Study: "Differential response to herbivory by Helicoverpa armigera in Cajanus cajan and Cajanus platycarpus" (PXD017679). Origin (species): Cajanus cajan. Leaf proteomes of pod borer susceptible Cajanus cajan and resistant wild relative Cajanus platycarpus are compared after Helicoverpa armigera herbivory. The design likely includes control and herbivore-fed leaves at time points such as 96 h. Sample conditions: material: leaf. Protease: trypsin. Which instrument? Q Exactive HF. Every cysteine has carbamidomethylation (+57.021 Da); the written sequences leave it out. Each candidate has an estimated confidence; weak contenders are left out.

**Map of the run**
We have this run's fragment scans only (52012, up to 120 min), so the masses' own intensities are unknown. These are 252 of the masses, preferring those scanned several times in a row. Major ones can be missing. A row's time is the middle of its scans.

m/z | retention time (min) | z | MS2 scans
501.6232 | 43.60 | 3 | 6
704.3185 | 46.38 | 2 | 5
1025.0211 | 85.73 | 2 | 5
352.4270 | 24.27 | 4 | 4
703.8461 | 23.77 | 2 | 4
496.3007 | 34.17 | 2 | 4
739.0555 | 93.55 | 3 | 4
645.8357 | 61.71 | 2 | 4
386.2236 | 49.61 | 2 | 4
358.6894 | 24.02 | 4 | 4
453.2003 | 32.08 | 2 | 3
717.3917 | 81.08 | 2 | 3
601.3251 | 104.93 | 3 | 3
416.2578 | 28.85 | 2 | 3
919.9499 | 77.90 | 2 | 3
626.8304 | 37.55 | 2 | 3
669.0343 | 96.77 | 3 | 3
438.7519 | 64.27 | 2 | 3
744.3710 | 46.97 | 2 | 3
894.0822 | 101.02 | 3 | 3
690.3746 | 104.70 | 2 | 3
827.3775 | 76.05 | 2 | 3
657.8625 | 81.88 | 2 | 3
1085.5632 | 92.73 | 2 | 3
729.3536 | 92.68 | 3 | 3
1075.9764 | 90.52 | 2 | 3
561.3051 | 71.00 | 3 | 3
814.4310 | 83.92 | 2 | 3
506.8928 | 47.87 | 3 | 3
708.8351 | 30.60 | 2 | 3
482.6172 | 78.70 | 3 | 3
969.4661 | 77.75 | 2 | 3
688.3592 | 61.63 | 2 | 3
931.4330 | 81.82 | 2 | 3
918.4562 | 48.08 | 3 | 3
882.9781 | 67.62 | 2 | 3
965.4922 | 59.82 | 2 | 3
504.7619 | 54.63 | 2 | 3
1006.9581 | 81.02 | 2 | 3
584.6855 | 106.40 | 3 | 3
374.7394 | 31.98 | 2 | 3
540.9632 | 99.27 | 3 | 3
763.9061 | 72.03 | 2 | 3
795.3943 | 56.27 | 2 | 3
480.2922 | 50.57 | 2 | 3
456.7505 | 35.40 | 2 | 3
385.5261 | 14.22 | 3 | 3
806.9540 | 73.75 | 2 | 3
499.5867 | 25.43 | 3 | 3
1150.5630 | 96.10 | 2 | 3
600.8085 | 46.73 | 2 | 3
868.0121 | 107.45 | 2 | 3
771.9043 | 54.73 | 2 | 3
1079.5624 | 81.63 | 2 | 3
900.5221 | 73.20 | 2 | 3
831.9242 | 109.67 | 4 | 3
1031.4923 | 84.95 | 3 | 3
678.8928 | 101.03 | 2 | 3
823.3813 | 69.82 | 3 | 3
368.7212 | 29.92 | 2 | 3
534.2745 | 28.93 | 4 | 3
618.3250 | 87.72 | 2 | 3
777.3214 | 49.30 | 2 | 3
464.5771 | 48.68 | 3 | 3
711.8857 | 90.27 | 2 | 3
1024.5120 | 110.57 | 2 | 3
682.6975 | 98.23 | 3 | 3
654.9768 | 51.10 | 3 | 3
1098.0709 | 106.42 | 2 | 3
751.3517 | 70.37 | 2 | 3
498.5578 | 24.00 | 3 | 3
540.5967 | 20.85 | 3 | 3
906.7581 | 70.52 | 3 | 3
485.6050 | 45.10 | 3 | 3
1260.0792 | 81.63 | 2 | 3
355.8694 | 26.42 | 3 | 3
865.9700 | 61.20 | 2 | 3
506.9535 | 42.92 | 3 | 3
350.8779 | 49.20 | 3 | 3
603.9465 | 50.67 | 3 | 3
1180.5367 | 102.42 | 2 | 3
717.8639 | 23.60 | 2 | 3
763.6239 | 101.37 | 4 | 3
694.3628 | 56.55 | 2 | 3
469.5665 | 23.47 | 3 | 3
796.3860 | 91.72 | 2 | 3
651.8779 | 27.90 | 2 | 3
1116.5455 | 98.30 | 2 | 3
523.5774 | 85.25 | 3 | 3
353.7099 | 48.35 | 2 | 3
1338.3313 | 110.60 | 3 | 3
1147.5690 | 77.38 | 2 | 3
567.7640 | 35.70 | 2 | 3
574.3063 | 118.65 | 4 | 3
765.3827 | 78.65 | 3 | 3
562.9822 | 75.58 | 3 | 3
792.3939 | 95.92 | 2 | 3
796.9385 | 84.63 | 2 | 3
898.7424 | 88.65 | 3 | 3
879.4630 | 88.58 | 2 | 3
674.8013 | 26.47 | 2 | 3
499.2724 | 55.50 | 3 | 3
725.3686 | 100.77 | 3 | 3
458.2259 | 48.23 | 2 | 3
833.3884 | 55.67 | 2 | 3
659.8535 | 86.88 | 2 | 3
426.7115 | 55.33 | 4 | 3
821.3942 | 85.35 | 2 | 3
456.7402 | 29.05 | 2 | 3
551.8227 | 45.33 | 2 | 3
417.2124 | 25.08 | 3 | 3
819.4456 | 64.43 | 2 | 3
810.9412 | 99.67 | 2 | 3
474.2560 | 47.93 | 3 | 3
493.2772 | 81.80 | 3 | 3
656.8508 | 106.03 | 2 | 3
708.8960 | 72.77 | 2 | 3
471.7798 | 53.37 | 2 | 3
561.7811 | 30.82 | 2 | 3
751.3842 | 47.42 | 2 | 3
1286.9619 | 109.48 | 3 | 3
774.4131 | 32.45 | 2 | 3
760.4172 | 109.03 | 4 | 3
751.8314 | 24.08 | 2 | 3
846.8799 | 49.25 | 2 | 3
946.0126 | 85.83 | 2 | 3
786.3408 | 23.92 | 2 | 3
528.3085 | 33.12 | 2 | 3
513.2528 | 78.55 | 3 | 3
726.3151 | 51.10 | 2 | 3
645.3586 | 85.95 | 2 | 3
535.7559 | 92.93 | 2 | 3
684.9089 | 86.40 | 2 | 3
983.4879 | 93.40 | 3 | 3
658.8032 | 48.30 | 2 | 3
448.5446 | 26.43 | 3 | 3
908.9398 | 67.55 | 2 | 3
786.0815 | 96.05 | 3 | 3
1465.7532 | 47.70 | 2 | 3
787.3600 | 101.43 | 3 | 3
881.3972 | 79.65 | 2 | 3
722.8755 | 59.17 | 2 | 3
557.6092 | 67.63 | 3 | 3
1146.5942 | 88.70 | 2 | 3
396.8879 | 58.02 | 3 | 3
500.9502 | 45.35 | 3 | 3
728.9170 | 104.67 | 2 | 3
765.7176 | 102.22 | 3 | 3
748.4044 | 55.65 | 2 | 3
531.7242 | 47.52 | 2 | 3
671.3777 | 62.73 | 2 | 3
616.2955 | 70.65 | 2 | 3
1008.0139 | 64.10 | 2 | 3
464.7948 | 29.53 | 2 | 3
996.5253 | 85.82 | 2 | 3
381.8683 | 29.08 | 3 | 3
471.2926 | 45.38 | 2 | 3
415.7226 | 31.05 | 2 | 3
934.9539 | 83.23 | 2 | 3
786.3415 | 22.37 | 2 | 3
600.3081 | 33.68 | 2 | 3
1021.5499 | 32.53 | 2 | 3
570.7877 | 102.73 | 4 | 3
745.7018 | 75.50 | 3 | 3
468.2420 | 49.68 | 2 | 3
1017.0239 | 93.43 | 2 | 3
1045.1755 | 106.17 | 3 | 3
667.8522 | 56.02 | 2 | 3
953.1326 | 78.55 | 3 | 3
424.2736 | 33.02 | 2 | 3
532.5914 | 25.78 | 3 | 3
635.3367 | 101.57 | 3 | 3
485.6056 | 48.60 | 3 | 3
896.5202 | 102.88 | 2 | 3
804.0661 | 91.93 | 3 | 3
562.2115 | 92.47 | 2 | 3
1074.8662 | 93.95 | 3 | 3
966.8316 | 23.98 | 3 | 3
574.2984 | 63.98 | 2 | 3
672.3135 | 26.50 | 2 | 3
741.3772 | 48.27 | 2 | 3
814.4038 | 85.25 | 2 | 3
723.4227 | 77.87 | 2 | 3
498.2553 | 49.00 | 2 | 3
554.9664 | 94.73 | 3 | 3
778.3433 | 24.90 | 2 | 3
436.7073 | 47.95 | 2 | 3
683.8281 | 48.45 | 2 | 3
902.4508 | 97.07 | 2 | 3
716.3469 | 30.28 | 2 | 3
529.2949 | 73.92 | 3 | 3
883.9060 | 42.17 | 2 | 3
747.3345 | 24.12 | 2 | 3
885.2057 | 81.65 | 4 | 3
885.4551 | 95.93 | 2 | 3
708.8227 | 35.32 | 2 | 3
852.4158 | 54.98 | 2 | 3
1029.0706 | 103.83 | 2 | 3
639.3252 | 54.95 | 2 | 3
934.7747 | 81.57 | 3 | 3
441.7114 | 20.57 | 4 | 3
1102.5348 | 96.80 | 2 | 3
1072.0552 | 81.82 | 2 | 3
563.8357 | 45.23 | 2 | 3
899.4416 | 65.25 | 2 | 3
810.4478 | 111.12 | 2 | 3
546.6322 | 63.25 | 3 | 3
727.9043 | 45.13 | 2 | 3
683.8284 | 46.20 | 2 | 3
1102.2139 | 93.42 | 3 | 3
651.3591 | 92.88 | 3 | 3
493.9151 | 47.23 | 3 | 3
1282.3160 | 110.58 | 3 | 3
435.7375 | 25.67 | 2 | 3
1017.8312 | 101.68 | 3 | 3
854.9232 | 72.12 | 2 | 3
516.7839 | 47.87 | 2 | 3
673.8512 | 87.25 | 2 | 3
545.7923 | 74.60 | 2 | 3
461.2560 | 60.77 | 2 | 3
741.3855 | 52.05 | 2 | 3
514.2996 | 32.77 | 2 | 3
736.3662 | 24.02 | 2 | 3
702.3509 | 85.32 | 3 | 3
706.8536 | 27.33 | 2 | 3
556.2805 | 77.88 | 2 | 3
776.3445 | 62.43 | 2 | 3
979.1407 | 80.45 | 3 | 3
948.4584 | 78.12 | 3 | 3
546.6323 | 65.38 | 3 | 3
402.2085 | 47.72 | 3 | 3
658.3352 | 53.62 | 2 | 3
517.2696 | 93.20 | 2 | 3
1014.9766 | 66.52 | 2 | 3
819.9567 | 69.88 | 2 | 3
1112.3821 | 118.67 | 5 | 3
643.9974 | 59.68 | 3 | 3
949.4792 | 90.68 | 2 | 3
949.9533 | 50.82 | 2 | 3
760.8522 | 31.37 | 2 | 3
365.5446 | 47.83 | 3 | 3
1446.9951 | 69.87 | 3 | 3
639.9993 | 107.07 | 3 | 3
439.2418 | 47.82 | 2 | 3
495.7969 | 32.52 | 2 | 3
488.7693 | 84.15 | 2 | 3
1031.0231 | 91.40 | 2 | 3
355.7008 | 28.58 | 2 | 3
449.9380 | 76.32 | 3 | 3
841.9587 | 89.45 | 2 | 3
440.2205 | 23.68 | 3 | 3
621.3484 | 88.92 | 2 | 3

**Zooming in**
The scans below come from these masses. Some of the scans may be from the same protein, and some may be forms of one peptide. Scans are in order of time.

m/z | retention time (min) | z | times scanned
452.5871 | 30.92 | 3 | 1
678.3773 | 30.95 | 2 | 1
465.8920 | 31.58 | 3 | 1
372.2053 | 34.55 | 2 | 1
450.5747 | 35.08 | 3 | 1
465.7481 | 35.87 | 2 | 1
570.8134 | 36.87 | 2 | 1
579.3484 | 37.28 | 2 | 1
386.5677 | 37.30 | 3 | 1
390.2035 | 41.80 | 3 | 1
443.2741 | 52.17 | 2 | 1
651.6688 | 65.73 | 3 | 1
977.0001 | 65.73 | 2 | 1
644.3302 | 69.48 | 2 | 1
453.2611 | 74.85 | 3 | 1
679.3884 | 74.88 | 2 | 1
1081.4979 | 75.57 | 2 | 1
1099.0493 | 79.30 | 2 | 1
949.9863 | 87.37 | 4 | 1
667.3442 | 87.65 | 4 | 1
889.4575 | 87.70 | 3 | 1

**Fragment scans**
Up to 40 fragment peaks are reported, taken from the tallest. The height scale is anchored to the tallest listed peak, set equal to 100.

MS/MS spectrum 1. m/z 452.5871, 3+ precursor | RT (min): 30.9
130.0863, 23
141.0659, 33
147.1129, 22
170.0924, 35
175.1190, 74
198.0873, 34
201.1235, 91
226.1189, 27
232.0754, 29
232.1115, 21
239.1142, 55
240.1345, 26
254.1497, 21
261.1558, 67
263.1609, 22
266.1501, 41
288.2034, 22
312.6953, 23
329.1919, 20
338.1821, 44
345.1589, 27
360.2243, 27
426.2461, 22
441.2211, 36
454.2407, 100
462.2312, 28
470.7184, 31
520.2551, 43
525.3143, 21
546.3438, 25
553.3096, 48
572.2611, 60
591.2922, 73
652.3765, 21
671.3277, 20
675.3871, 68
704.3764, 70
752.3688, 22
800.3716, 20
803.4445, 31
What each peak is: 147.1129 = y1 +K; 261.1558 = y2 +N; 360.2243 = y3 +V; 520.2551 = y4 +C; 591.2922 = y5 +A; 704.3764 = y6 +L; 803.4445 = y7 +V; 454.2407 = b4; 553.3096 = b5 +V; 652.3765 = b6 +V; 130.0863 = y1-NH3; 426.2461 = a4; 525.3143 = a5; 338.1821 = internal-THV; 345.1589 = internal-LAC
Assignment: SKTHVVLACVNK [99%]
Protein: Proteasome subunit alpha type (KK1_026849, A0A151S900)

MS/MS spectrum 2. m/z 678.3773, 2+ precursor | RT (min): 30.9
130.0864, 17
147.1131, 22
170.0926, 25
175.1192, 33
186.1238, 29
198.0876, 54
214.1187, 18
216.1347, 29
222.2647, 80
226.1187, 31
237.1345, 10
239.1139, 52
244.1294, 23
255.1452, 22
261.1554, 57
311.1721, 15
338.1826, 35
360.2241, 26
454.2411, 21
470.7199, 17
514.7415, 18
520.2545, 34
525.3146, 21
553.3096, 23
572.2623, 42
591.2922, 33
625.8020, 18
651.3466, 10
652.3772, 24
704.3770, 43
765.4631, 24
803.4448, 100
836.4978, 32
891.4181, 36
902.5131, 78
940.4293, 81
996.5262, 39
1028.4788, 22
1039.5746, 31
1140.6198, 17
Same neutral mass as scan 1, at another charge and at about the same time. Recurring here: that scan's b6, y1, y2, y3, y4, y5, y6 and y7.
What each peak is: 147.1131 = y1 +K; 261.1554 = y2 +N; 360.2241 = y3 +V; 520.2545 = y4 +C; 591.2922 = y5 +A; 704.3770 = y6 +L; 803.4448 = y7 +V; 902.5131 = y8 +V; 1039.5746 = y9 +H; 1140.6198 = y10 +T; 216.1347 = b2 +SK; 454.2411 = b4 +TH; 553.3096 = b5 +V; 652.3772 = b6 +V; 765.4631 = b7 +L; 836.4978 = b8 +A; 996.5262 = b9 +C; 130.0864 = y1-NH3; 244.1294 = y2-NH3; 525.3146 = a5; 186.1238 = internal-VN-CO; 214.1187 = internal-VN; 237.1345 = internal-HV; 239.1139 = internal-TH; 338.1826 = internal-THV
Assignment: SKTHVVLACVNK [99%]
Protein: Proteasome subunit alpha type (KK1_026849, A0A151S900)

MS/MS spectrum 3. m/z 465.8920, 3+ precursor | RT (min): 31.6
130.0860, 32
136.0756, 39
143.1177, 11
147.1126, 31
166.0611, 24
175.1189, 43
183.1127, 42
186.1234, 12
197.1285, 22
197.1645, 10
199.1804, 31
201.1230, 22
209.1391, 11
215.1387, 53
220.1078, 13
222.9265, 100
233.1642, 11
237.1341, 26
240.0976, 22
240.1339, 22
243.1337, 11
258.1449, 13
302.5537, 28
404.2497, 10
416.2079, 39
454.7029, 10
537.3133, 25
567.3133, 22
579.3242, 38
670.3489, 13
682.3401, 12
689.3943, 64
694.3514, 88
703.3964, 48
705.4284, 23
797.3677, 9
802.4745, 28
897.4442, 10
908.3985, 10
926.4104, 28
What each peak is: 147.1126 = y1 +K; 404.2497 = y3 +KE; 567.3133 = y4 +Y; 682.3401 = y5 +D; 797.3677 = y6 +D; 926.4104 = y7 +E; 243.1337 = b2 +LE; 130.0860 = y1-NH3; 258.1449 = y2-H2O; 908.3985 = y7-H2O; 454.7029 = y7-H2O++; 215.1387 = a2; 136.0756 = Imm-Y
Assignment: LEQVEDDYKEK [99%]
Protein: Uncharacterized protein (KK1_050229, A0A151UFC8)

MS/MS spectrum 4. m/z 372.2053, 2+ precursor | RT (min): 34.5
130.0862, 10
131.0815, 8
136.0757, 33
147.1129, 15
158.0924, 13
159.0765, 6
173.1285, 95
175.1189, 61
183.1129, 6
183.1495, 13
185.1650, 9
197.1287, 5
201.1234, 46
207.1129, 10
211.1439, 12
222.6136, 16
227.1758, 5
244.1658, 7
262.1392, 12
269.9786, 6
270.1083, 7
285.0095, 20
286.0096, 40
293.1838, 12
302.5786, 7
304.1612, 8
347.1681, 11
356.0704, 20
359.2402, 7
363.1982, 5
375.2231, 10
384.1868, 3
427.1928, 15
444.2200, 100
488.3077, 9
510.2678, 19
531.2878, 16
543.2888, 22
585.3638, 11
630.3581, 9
What each peak is: 175.1189 = y1 +R; 347.1681 = y3 +GD; 444.2200 = y4 +P; 222.6136 = y4++; 543.2888 = y5 +V; 201.1234 = b2 +SL; 158.0924 = y1-NH3; 427.1928 = y4-NH3; 183.1129 = b2-H2O; 173.1285 = a2; 363.1982 = precursor-H2O++; 197.1287 = internal-VP; 270.1083 = internal-PGD
Assignment: SLVPGDR [75%]
Protein: L-idonate 5-dehydrogenase (KK1_040057, A0A151R8H8), if the peptide is right

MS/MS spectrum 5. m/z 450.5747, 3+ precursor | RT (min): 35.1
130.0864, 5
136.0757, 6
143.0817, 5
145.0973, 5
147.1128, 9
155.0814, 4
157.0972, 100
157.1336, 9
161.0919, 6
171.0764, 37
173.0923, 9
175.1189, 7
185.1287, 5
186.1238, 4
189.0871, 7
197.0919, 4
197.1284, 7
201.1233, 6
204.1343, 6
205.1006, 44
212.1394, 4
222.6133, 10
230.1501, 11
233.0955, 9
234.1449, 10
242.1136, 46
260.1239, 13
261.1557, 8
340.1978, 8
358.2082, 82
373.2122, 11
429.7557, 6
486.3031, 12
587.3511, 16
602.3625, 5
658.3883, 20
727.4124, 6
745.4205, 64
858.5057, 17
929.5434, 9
What each peak is: 147.1128 = y1 +K; 204.1343 = y2 +G; 261.1557 = y3 +G; 358.2082 = y4 +P; 486.3031 = y5 +K; 587.3511 = y6 +T; 658.3883 = y7 +A; 745.4205 = y8 +S; 373.2122 = y8++; 858.5057 = y9 +L; 429.7557 = y9++; 929.5434 = y10 +A; 233.0955 = b2 +TM; 130.0864 = y1-NH3; 186.1238 = y2-H2O; 340.1978 = y4-H2O; 727.4124 = y8-H2O; 205.1006 = a2; 145.0973 = internal-TA-CO; 155.0814 = internal-PG; 157.1336 = internal-AL-CO; 161.0919 = internal-ST-CO; 171.0764 = internal-ST-H2O; 173.0923 = internal-TA; 185.1287 = internal-AL; 189.0871 = internal-ST; 201.1233 = internal-LS; 212.1394 = internal-TK-H2O; 230.1501 = internal-TK; 242.1136 = internal-STA-H2O; 260.1239 = internal-STA
Assignment: TMSTALSATKPGGK [99%]
Protein: L-idonate 5-dehydrogenase (KK1_040057, A0A151R8H8)

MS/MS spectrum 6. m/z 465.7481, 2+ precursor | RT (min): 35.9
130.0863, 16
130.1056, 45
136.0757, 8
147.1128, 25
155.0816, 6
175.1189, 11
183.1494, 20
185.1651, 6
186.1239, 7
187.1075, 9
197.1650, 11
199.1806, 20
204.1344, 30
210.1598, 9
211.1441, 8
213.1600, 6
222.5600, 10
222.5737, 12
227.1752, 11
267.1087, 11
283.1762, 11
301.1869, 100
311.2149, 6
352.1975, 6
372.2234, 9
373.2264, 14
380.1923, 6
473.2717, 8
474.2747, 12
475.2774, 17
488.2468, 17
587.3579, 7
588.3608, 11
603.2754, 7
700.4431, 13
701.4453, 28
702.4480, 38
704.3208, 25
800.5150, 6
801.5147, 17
What each peak is: 175.1189 = y1 +R; 488.2468 = y4 +ESP; 603.2754 = y5 +D; 704.3208 = y6 +T; 227.1752 = b2 +LL; 199.1806 = a2
Assignment: LLTDESPR [90%]
Protein: Uncharacterized protein sll0005 family (KK1_027372, A0A151S7R8)

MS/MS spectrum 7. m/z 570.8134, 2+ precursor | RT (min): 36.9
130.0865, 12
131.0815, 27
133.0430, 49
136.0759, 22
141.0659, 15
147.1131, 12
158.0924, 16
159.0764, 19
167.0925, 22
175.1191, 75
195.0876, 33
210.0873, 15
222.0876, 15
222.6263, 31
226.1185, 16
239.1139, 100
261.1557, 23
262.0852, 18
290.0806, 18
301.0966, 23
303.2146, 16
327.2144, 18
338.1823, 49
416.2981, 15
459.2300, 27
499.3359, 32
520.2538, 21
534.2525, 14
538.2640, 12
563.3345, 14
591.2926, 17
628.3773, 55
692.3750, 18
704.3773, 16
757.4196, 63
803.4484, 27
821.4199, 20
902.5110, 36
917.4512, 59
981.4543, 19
Compared with scan 1, the neutral mass is about 215.13 Da lighter. The peaks in common include scan 1's y1, y2, y4, y5, y6 and y7. Shifted by that mass: that scan's b4 to 239.1139 (b2 here), b5 to 338.1823 (b3 here).
What each peak is: 147.1131 = y1 +K; 261.1557 = y2 +N; 520.2538 = y4 +CV; 591.2926 = y5 +A; 704.3773 = y6 +L; 803.4484 = y7 +V; 902.5110 = y8 +V; 239.1139 = b2 +TH; 338.1823 = b3 +V; 130.0865 = y1-NH3; 133.0430 = Imm-C(cam)
Assignment: THVVLACVNK [99%]
Protein: Proteasome subunit alpha type (KK1_026849, A0A151S900)

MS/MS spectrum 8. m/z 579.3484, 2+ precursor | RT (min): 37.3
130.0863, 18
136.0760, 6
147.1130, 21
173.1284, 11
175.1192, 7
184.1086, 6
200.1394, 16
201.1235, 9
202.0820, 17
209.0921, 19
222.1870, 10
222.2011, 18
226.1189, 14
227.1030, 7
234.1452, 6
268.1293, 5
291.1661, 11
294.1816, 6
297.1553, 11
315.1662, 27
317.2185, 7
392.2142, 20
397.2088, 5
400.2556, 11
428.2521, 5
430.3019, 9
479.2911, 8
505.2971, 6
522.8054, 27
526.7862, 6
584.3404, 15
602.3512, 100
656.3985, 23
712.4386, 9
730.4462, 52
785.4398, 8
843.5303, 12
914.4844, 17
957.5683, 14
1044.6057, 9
What each peak is: 147.1130 = y1 +K; 234.1452 = y2 +S; 291.1661 = y3 +G; 392.2142 = y4 +T; 505.2971 = y5 +L; 602.3512 = y6 +P; 730.4462 = y7 +K; 843.5303 = y8 +I; 957.5683 = y9 +N; 479.2911 = y9++; 1044.6057 = y10 +S; 522.8054 = y10++; 201.1235 = b2 +LS; 315.1662 = b3 +N; 428.2521 = b4 +I; 130.0863 = y1-NH3; 584.3404 = y6-H2O; 712.4386 = y7-H2O; 297.1553 = b3-H2O; 173.1284 = a2; 400.2556 = a4; 202.0820 = internal-SN
Assignment: LSNIKPLTGSK [99%]
Protein: Peroxidase (KK1_005732, A0A151U1C2)
Probably co-isolated: NKEEPELGIK (2+), giving 317.2185 = y3; 430.3019 = y4; 656.3985 = y6; 785.4398 = y7; 914.4844 = y8

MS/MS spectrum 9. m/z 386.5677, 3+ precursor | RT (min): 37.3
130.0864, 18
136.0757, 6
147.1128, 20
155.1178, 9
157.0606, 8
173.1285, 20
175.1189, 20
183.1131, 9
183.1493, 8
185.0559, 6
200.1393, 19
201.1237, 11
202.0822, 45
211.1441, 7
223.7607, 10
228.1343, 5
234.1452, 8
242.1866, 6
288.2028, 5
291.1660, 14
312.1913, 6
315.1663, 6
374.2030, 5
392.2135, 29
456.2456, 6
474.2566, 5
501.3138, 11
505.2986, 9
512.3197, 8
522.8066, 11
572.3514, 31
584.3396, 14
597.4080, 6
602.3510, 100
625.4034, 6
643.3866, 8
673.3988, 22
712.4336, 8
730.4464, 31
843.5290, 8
Same neutral mass as scan 8, in a different charge state and at about the same time. The peaks in common include that scan's y2, y3, y4, y5, y6, y7, y8 and y10++.
What each peak is: 147.1128 = y1 +K; 234.1452 = y2 +S; 291.1660 = y3 +G; 392.2135 = y4 +T; 505.2986 = y5 +L; 602.3510 = y6 +P; 730.4464 = y7 +K; 843.5290 = y8 +I; 522.8066 = y10++ +SN; 201.1237 = b2 +LS; 315.1663 = b3 +N; 130.0864 = y1-NH3; 374.2030 = y4-H2O; 584.3396 = y6-H2O; 712.4336 = y7-H2O; 183.1131 = b2-H2O; 173.1285 = a2; 183.1493 = internal-PL-CO; 200.1393 = internal-NI-CO; 202.0822 = internal-SN; 211.1441 = internal-PL; 228.1343 = internal-NI; 242.1866 = internal-IK; 312.1913 = internal-PLT; 456.2456 = internal-PLTGS
Assignment: LSNIKPLTGSK [99%]
Protein: Peroxidase (KK1_005732, A0A151U1C2)

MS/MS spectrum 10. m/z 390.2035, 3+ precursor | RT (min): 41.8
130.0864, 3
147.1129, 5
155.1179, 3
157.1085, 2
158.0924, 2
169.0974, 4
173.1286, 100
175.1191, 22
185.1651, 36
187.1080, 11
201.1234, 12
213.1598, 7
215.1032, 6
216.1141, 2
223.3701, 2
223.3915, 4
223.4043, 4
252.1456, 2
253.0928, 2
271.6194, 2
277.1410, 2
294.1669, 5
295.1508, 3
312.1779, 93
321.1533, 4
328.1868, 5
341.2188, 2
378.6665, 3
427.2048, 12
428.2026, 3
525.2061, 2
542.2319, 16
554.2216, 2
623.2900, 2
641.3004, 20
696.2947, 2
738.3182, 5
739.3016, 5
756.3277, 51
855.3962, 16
What each peak is: 175.1191 = y1 +R; 312.1779 = y2 +H; 427.2048 = y3 +D; 542.2319 = y4 +D; 271.6194 = y4++; 641.3004 = y5 +V; 321.1533 = y5++; 756.3277 = y6 +D; 378.6665 = y6++; 855.3962 = y7 +V; 428.2026 = y7++; 201.1234 = b2 +TV; 157.1085 = y1-H2O; 158.0924 = y1-NH3; 294.1669 = y2-H2O; 295.1508 = y2-NH3; 525.2061 = y4-NH3; 623.2900 = y5-H2O; 738.3182 = y6-H2O; 739.3016 = y6-NH3; 173.1286 = a2; 185.1651 = internal-VI-CO; 187.1080 = internal-VD-CO; 213.1598 = internal-VI; 215.1032 = internal-VD; 253.0928 = internal-DH; 328.1868 = internal-IVD
Assignment: TVIVDVDDHR [99%]
Protein: L-idonate 5-dehydrogenase (KK1_040057, A0A151R8H8)

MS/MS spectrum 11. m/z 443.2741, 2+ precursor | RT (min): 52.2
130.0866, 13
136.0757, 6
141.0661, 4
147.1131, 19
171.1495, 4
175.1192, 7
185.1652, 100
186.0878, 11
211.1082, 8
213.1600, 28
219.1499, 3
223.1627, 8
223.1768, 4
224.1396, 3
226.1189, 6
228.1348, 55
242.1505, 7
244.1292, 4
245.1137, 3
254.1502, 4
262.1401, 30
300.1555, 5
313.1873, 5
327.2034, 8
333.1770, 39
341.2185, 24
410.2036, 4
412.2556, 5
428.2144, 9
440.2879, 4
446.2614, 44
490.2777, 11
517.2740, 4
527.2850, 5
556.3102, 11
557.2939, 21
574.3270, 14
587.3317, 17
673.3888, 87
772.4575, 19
What each peak is: 147.1131 = y1 +K; 262.1401 = y2 +D; 333.1770 = y3 +A; 446.2614 = y4 +L; 673.3888 = y6 +VQ; 772.4575 = y7 +V; 213.1600 = b2 +LV; 440.2879 = b4 +VQ; 130.0866 = y1-NH3; 244.1292 = y2-H2O; 245.1137 = y2-NH3; 556.3102 = y5-H2O; 557.2939 = y5-NH3; 185.1652 = a2; 228.1348 = internal-VQ; 242.1505 = internal-QL; 300.1555 = internal-LAD; 313.1873 = internal-QLA; 327.2034 = internal-VVQ; 341.2185 = internal-VQL; 412.2556 = internal-VQLA; 428.2144 = internal-QLAD
Assignment: LVVQLADK [99%]
Protein: Proteasome subunit alpha type (KK1_026849, A0A151S900)

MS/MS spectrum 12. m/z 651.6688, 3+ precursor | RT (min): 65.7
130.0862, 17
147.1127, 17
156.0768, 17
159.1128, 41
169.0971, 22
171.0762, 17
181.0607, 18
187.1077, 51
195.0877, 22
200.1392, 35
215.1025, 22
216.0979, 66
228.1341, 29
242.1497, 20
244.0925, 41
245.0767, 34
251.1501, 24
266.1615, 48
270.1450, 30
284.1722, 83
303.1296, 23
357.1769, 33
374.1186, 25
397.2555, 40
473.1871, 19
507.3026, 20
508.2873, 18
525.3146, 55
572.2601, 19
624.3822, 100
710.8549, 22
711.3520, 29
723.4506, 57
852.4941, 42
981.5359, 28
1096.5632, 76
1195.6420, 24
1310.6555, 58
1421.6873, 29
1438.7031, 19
What each peak is: 147.1127 = y1 +K; 284.1722 = y2 +H; 397.2555 = y3 +I; 525.3146 = y4 +Q; 624.3822 = y5 +V; 723.4506 = y6 +V; 852.4941 = y7 +E; 981.5359 = y8 +E; 1096.5632 = y9 +D; 1195.6420 = y10 +V; 1310.6555 = y11 +D; 187.1077 = b2 +VS; 130.0862 = y1-NH3; 266.1615 = y2-H2O; 507.3026 = y4-H2O; 508.2873 = y4-NH3; 1421.6873 = y12-NH3; 710.8549 = y12-H2O++; 711.3520 = y12-NH3++; 169.0971 = b2-H2O; 270.1450 = b3-H2O; 159.1128 = a2; 200.1392 = internal-NI-CO; 215.1025 = internal-DV; 216.0979 = internal-TN; 228.1341 = internal-NI; 242.1497 = internal-IQ; 244.0925 = internal-QD; 245.0767 = internal-DE; 251.1501 = internal-IH; 303.1296 = internal-STN; 357.1769 = internal-IQD; 374.1186 = internal-DEE; 473.1871 = internal-VDEE
Assignment: VSTNIQDVDEEVVQIHK [99%]
Protein: L-idonate 5-dehydrogenase (KK1_040057, A0A151R8H8)

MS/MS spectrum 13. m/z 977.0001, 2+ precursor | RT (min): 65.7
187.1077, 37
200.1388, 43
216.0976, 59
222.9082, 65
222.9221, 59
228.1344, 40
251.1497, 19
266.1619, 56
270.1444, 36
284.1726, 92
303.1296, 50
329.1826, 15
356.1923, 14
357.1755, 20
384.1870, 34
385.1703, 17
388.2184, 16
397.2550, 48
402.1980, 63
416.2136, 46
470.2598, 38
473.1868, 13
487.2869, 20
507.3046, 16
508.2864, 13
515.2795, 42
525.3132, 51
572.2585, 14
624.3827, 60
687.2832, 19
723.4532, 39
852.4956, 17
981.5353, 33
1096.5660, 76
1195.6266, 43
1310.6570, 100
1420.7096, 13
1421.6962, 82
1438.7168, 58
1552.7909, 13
The same neutral mass as scan 12, at another charge and at about the same time. The peaks in common include that scan's y4, y5, y6, y7, y8, y9, y10 and y11.
What each peak is: 284.1726 = y2 +HK; 397.2550 = y3 +I; 525.3132 = y4 +Q; 624.3827 = y5 +V; 723.4532 = y6 +V; 852.4956 = y7 +E; 981.5353 = y8 +E; 1096.5660 = y9 +D; 1195.6266 = y10 +V; 1310.6570 = y11 +D; 1438.7168 = y12 +Q; 187.1077 = b2 +VS; 402.1980 = b4 +TN; 515.2795 = b5 +I; 266.1619 = y2-H2O; 507.3046 = y4-H2O; 508.2864 = y4-NH3; 1420.7096 = y12-H2O; 1421.6962 = y12-NH3; 270.1444 = b3-H2O; 384.1870 = b4-H2O; 385.1703 = b4-NH3; 487.2869 = a5; 200.1388 = internal-NI-CO; 216.0976 = internal-TN; 228.1344 = internal-NI; 251.1497 = internal-IH; 303.1296 = internal-STN; 329.1826 = internal-TNI; 356.1923 = internal-NIQ; 357.1755 = internal-IQD; 416.2136 = internal-STNI; 473.1868 = internal-VDEE
Assignment: VSTNIQDVDEEVVQIHK [99%]
Protein: L-idonate 5-dehydrogenase (KK1_040057, A0A151R8H8)

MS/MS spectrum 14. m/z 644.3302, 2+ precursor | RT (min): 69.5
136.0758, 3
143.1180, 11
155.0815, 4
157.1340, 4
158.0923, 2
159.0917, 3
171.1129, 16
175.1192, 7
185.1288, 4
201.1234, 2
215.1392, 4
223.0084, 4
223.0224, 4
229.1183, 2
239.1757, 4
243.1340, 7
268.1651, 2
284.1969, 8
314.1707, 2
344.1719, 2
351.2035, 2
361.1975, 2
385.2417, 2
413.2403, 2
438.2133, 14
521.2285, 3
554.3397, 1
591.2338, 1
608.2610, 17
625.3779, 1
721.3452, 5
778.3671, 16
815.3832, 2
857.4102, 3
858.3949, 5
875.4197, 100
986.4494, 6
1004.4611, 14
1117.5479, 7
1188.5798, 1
What each peak is: 175.1192 = y1 +R; 361.1975 = y2 +W; 521.2285 = y3 +C; 608.2610 = y4 +S; 721.3452 = y5 +I; 778.3671 = y6 +G; 875.4197 = y7 +P; 438.2133 = y7++; 1004.4611 = y8 +E; 1117.5479 = y9 +I; 1188.5798 = y10 +A; 171.1129 = b2 +VA; 284.1969 = b3 +I; 413.2403 = b4 +E; 158.0923 = y1-NH3; 344.1719 = y2-NH3; 591.2338 = y4-NH3; 857.4102 = y7-H2O; 858.3949 = y7-NH3; 986.4494 = y8-H2O; 143.1180 = a2; 385.2417 = a4; 155.0815 = internal-PG; 157.1340 = internal-AI-CO; 185.1288 = internal-AI; 201.1234 = internal-IS; 215.1392 = internal-IE-CO; 243.1340 = internal-IE; 268.1651 = internal-PGI; 314.1707 = internal-AIE; 159.0917 = Imm-W
Assignment: VAIEPGISCWR [99%]
Protein: L-idonate 5-dehydrogenase (KK1_040057, A0A151R8H8)

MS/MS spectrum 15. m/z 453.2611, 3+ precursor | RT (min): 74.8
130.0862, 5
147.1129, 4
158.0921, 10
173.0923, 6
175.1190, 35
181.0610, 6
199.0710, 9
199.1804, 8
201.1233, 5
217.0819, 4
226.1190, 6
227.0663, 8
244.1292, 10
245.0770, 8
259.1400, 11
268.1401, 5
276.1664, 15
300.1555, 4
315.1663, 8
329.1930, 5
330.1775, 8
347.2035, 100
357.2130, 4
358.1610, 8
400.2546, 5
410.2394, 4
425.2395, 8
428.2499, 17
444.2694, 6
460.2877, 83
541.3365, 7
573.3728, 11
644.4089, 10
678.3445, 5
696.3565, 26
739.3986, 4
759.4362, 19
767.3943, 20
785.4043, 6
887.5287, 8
What each peak is: 175.1190 = y1 +R; 276.1664 = y2 +T; 347.2035 = y3 +A; 460.2877 = y4 +I; 573.3728 = y5 +L; 644.4089 = y6 +A; 759.4362 = y7 +D; 887.5287 = y8 +K; 444.2694 = y8++; 245.0770 = b2 +ED; 358.1610 = b3 +L; 785.4043 = b7; 158.0921 = y1-NH3; 259.1400 = y2-NH3; 329.1930 = y3-H2O; 330.1775 = y3-NH3; 227.0663 = b2-H2O; 696.3565 = b6-H2O; 767.3943 = b7-H2O; 217.0819 = a2; 173.0923 = internal-AT; 244.1292 = internal-KD; 300.1555 = internal-DAL; 315.1663 = internal-KDA; 357.2130 = internal-IKD; 428.2499 = internal-IKDA
Assignment: EDLIKDALIATR [99%]
Protein: Proteasome subunit alpha type (KK1_026849, A0A151S900)

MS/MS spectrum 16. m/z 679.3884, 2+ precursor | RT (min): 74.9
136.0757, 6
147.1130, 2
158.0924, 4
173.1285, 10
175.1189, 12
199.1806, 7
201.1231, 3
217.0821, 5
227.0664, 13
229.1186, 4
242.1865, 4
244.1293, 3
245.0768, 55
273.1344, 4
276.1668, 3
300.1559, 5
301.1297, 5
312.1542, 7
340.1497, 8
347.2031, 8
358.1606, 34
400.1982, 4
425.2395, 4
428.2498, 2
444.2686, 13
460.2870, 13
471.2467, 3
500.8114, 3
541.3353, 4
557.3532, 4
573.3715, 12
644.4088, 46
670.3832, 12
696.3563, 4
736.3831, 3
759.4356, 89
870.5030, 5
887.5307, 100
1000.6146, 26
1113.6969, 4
Same neutral mass as scan 15, in a different charge state and at about the same time. Recurring here: scan 15's y2, y3, y4, y5, y6, y7, y8 and y8++.
What each peak is: 175.1189 = y1 +R; 276.1668 = y2 +T; 347.2031 = y3 +A; 460.2870 = y4 +I; 573.3715 = y5 +L; 644.4088 = y6 +A; 759.4356 = y7 +D; 887.5307 = y8 +K; 444.2686 = y8++; 1000.6146 = y9 +I; 500.8114 = y9++; 1113.6969 = y10 +L; 557.3532 = y10++; 245.0768 = b2 +ED; 358.1606 = b3 +L; 471.2467 = b4 +I; 158.0924 = y1-NH3; 870.5030 = y8-NH3; 227.0664 = b2-H2O; 340.1497 = b3-H2O; 696.3563 = b6-H2O; 217.0821 = a2; 670.3832 = precursor-H2O++; 201.1231 = internal-DL-CO; 229.1186 = internal-DL; 242.1865 = internal-IK; 244.1293 = internal-KD; 300.1559 = internal-DAL; 428.2498 = internal-IKDA
Assignment: EDLIKDALIATR [99%]
Protein: Proteasome subunit alpha type (KK1_026849, A0A151S900)

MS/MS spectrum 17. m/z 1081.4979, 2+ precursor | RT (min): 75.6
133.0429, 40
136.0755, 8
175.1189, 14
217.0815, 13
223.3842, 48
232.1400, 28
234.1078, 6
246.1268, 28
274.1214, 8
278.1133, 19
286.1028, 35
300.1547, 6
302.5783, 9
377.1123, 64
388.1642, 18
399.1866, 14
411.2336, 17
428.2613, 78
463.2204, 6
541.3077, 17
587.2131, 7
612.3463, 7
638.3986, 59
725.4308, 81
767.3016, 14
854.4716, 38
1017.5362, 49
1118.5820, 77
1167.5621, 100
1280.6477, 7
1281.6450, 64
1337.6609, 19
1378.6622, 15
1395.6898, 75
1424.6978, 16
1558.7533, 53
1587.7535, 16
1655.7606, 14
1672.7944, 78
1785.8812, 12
What each peak is: 175.1189 = y1 +R; 232.1400 = y2 +G; 428.2613 = y4 +PV; 638.3986 = y6 +PL; 725.4308 = y7 +S; 854.4716 = y8 +E; 1017.5362 = y9 +Y; 1118.5820 = y10 +T; 1281.6450 = y11 +Y; 1395.6898 = y12 +N; 1558.7533 = y13 +Y; 1672.7944 = y14 +N; 1785.8812 = y15 +I; 217.0815 = b2 +SE; 377.1123 = b3 +C; 767.3016 = b6 +INY; 411.2336 = y4-NH3; 1378.6622 = y12-NH3; 1655.7606 = y14-NH3; 587.2131 = b5-NH3; 246.1268 = internal-CI-CO; 274.1214 = internal-CI; 278.1133 = internal-NY; 388.1642 = internal-CIN; 133.0429 = Imm-C(cam); 136.0755 = Imm-Y
Assignment: SECINYNYTYESPLPVGR [99%]
Protein: Proteasome subunit alpha type (KK1_026849, A0A151S900)

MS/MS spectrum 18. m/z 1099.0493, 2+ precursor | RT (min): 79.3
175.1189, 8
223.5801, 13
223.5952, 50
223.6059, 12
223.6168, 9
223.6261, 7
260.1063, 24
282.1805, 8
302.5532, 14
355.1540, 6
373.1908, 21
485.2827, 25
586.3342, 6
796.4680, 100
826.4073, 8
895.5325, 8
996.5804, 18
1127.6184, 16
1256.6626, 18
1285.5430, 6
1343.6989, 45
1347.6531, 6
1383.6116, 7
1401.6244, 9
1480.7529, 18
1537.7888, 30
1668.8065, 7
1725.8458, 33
What each peak is: 175.1189 = y1 +R; 485.2827 = y5; 586.3342 = y6 +T; 796.4680 = y8 +PL; 895.5325 = y9 +V; 996.5804 = y10 +T; 1127.6184 = y11 +M; 1256.6626 = y12 +E; 1343.6989 = y13 +S; 1480.7529 = y14 +H; 1537.7888 = y15 +G; 1668.8065 = y16 +M; 1725.8458 = y17 +G; 260.1063 = b2 +VC; 373.1908 = b3 +L; 1401.6244 = b13; 826.4073 = y16-NH3++; 1383.6116 = b13-H2O
Assignment: VCLVGMGHSEMTVPLTPAAAR [99%]
Protein: L-idonate 5-dehydrogenase (KK1_040057, A0A151R8H8)

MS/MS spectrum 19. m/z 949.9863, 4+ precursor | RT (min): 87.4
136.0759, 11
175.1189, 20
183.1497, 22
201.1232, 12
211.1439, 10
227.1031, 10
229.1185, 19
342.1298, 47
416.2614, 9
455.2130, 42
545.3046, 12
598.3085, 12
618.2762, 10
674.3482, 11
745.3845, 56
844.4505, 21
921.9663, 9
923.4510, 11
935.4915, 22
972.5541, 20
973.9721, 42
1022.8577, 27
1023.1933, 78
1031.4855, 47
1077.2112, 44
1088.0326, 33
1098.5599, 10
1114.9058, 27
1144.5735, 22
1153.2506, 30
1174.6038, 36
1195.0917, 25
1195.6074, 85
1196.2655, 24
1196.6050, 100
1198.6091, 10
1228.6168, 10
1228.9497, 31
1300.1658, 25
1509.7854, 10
What each peak is: -
Assignment: unknown

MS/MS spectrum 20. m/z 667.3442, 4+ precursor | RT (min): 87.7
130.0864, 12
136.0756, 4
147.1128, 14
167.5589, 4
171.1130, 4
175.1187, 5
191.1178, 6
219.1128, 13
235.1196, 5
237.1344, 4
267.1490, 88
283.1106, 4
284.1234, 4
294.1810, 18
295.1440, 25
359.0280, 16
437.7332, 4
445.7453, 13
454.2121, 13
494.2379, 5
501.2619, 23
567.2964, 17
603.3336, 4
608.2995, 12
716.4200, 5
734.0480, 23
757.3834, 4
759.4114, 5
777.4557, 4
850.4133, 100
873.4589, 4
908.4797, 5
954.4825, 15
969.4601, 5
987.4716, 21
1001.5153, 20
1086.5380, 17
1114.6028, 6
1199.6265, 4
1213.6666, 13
What each peak is: 147.1128 = y1 +K; 294.1810 = y2 +F; 454.2121 = y3 +C; 567.2964 = y4 +L; 850.4133 = y7 +PAD; 987.4716 = y8 +H; 494.2379 = y8++; 1086.5380 = y9 +V; 1199.6265 = y10 +I; 734.0480 = y20+++; 295.1440 = b2 +FF; 954.4825 = b9; 130.0864 = y1-NH3; 969.4601 = y8-H2O; 267.1490 = a2; 191.1178 = internal-FA-CO; 219.1128 = internal-FA; 235.1196 = internal-HP; 237.1344 = internal-VH; 284.1234 = internal-PAD
Assignment: FFATPPVHGSLANQIVHPADLCFK [90%]
Protein: L-idonate 5-dehydrogenase (KK1_040057, A0A151R8H8)

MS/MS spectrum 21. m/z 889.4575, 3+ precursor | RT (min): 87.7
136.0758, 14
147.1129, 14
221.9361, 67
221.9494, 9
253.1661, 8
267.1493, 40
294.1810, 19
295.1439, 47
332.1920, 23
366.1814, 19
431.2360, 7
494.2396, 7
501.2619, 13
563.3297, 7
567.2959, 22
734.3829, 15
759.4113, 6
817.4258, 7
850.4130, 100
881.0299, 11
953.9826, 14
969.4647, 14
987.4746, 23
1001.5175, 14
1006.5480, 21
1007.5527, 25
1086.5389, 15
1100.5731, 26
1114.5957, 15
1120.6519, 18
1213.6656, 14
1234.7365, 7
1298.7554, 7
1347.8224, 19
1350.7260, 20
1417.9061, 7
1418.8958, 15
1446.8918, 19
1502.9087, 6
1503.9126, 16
The same neutral mass as scan 20, at another charge and at about the same time. Shared peaks include scan 20's b2, y1, y2, y4, y7, y8, y8++ and y9.
What each peak is: 147.1129 = y1 +K; 294.1810 = y2 +F; 567.2959 = y4 +LC; 850.4130 = y7 +PAD; 987.4746 = y8 +H; 494.2396 = y8++; 1086.5389 = y9 +V; 953.9826 = y17++; 1100.5731 = y20++ +PPV; 295.1439 = b2 +FF; 366.1814 = b3 +A; 969.4647 = y8-H2O; 267.1493 = a2
Assignment: FFATPPVHGSLANQIVHPADLCFK [90%]
Protein: L-idonate 5-dehydrogenase (KK1_040057, A0A151R8H8)

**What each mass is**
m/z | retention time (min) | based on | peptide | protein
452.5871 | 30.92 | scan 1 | SKTHVVLACVNK | Proteasome subunit alpha type (A0A151S900)
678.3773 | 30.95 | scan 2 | SKTHVVLACVNK | Proteasome subunit alpha type (A0A151S900)
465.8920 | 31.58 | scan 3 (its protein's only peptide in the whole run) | LEQVEDDYKEK | Uncharacterized protein (A0A151UFC8) (rests on one peptide)
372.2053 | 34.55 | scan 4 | SLVPGDR (uncertain) | L-idonate 5-dehydrogenase (A0A151R8H8), if the peptide is right
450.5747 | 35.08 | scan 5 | TMSTALSATKPGGK | L-idonate 5-dehydrogenase (A0A151R8H8)
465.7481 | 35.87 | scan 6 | LLTDESPR | Uncharacterized protein sll0005 family (A0A151S7R8)
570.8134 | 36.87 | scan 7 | THVVLACVNK | Proteasome subunit alpha type (A0A151S900)
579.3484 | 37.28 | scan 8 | LSNIKPLTGSK | Peroxidase (A0A151U1C2)
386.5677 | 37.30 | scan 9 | LSNIKPLTGSK | Peroxidase (A0A151U1C2)
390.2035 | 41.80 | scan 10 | TVIVDVDDHR | L-idonate 5-dehydrogenase (A0A151R8H8)
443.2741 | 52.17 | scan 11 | LVVQLADK | Proteasome subunit alpha type (A0A151S900)
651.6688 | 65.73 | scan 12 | VSTNIQDVDEEVVQIHK | L-idonate 5-dehydrogenase (A0A151R8H8)
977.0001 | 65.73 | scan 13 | VSTNIQDVDEEVVQIHK | L-idonate 5-dehydrogenase (A0A151R8H8)
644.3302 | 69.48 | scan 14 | VAIEPGISCWR | L-idonate 5-dehydrogenase (A0A151R8H8)
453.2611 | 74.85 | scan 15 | EDLIKDALIATR | Proteasome subunit alpha type (A0A151S900)
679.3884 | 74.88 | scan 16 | EDLIKDALIATR | Proteasome subunit alpha type (A0A151S900)
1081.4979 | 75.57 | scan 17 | SECINYNYTYESPLPVGR | Proteasome subunit alpha type (A0A151S900)
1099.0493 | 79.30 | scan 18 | VCLVGMGHSEMTVPLTPAAAR | L-idonate 5-dehydrogenase (A0A151R8H8)
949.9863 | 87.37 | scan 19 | not assigned | -
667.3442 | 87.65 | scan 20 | FFATPPVHGSLANQIVHPADLCFK | L-idonate 5-dehydrogenase (A0A151R8H8)
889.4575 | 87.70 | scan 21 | FFATPPVHGSLANQIVHPADLCFK | L-idonate 5-dehydrogenase (A0A151R8H8)

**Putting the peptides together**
- Scans 1, 2, 7, 11, 15, 16 and 17: 5 peptides of Proteasome subunit alpha type (KK1_026849, A0A151S900). These scans cover residues 40-51, 90-115 and 185-196 of its 280 residues.
- Scans 5, 10, 12, 13, 14, 18, 20 and 21: 6 peptides of L-idonate 5-dehydrogenase (KK1_040057, A0A151R8H8). These scans cover residues 101-111, 128-151, 209-218, 233-249 and 267-301 of its 364 residues. Scan 4 may belong here too.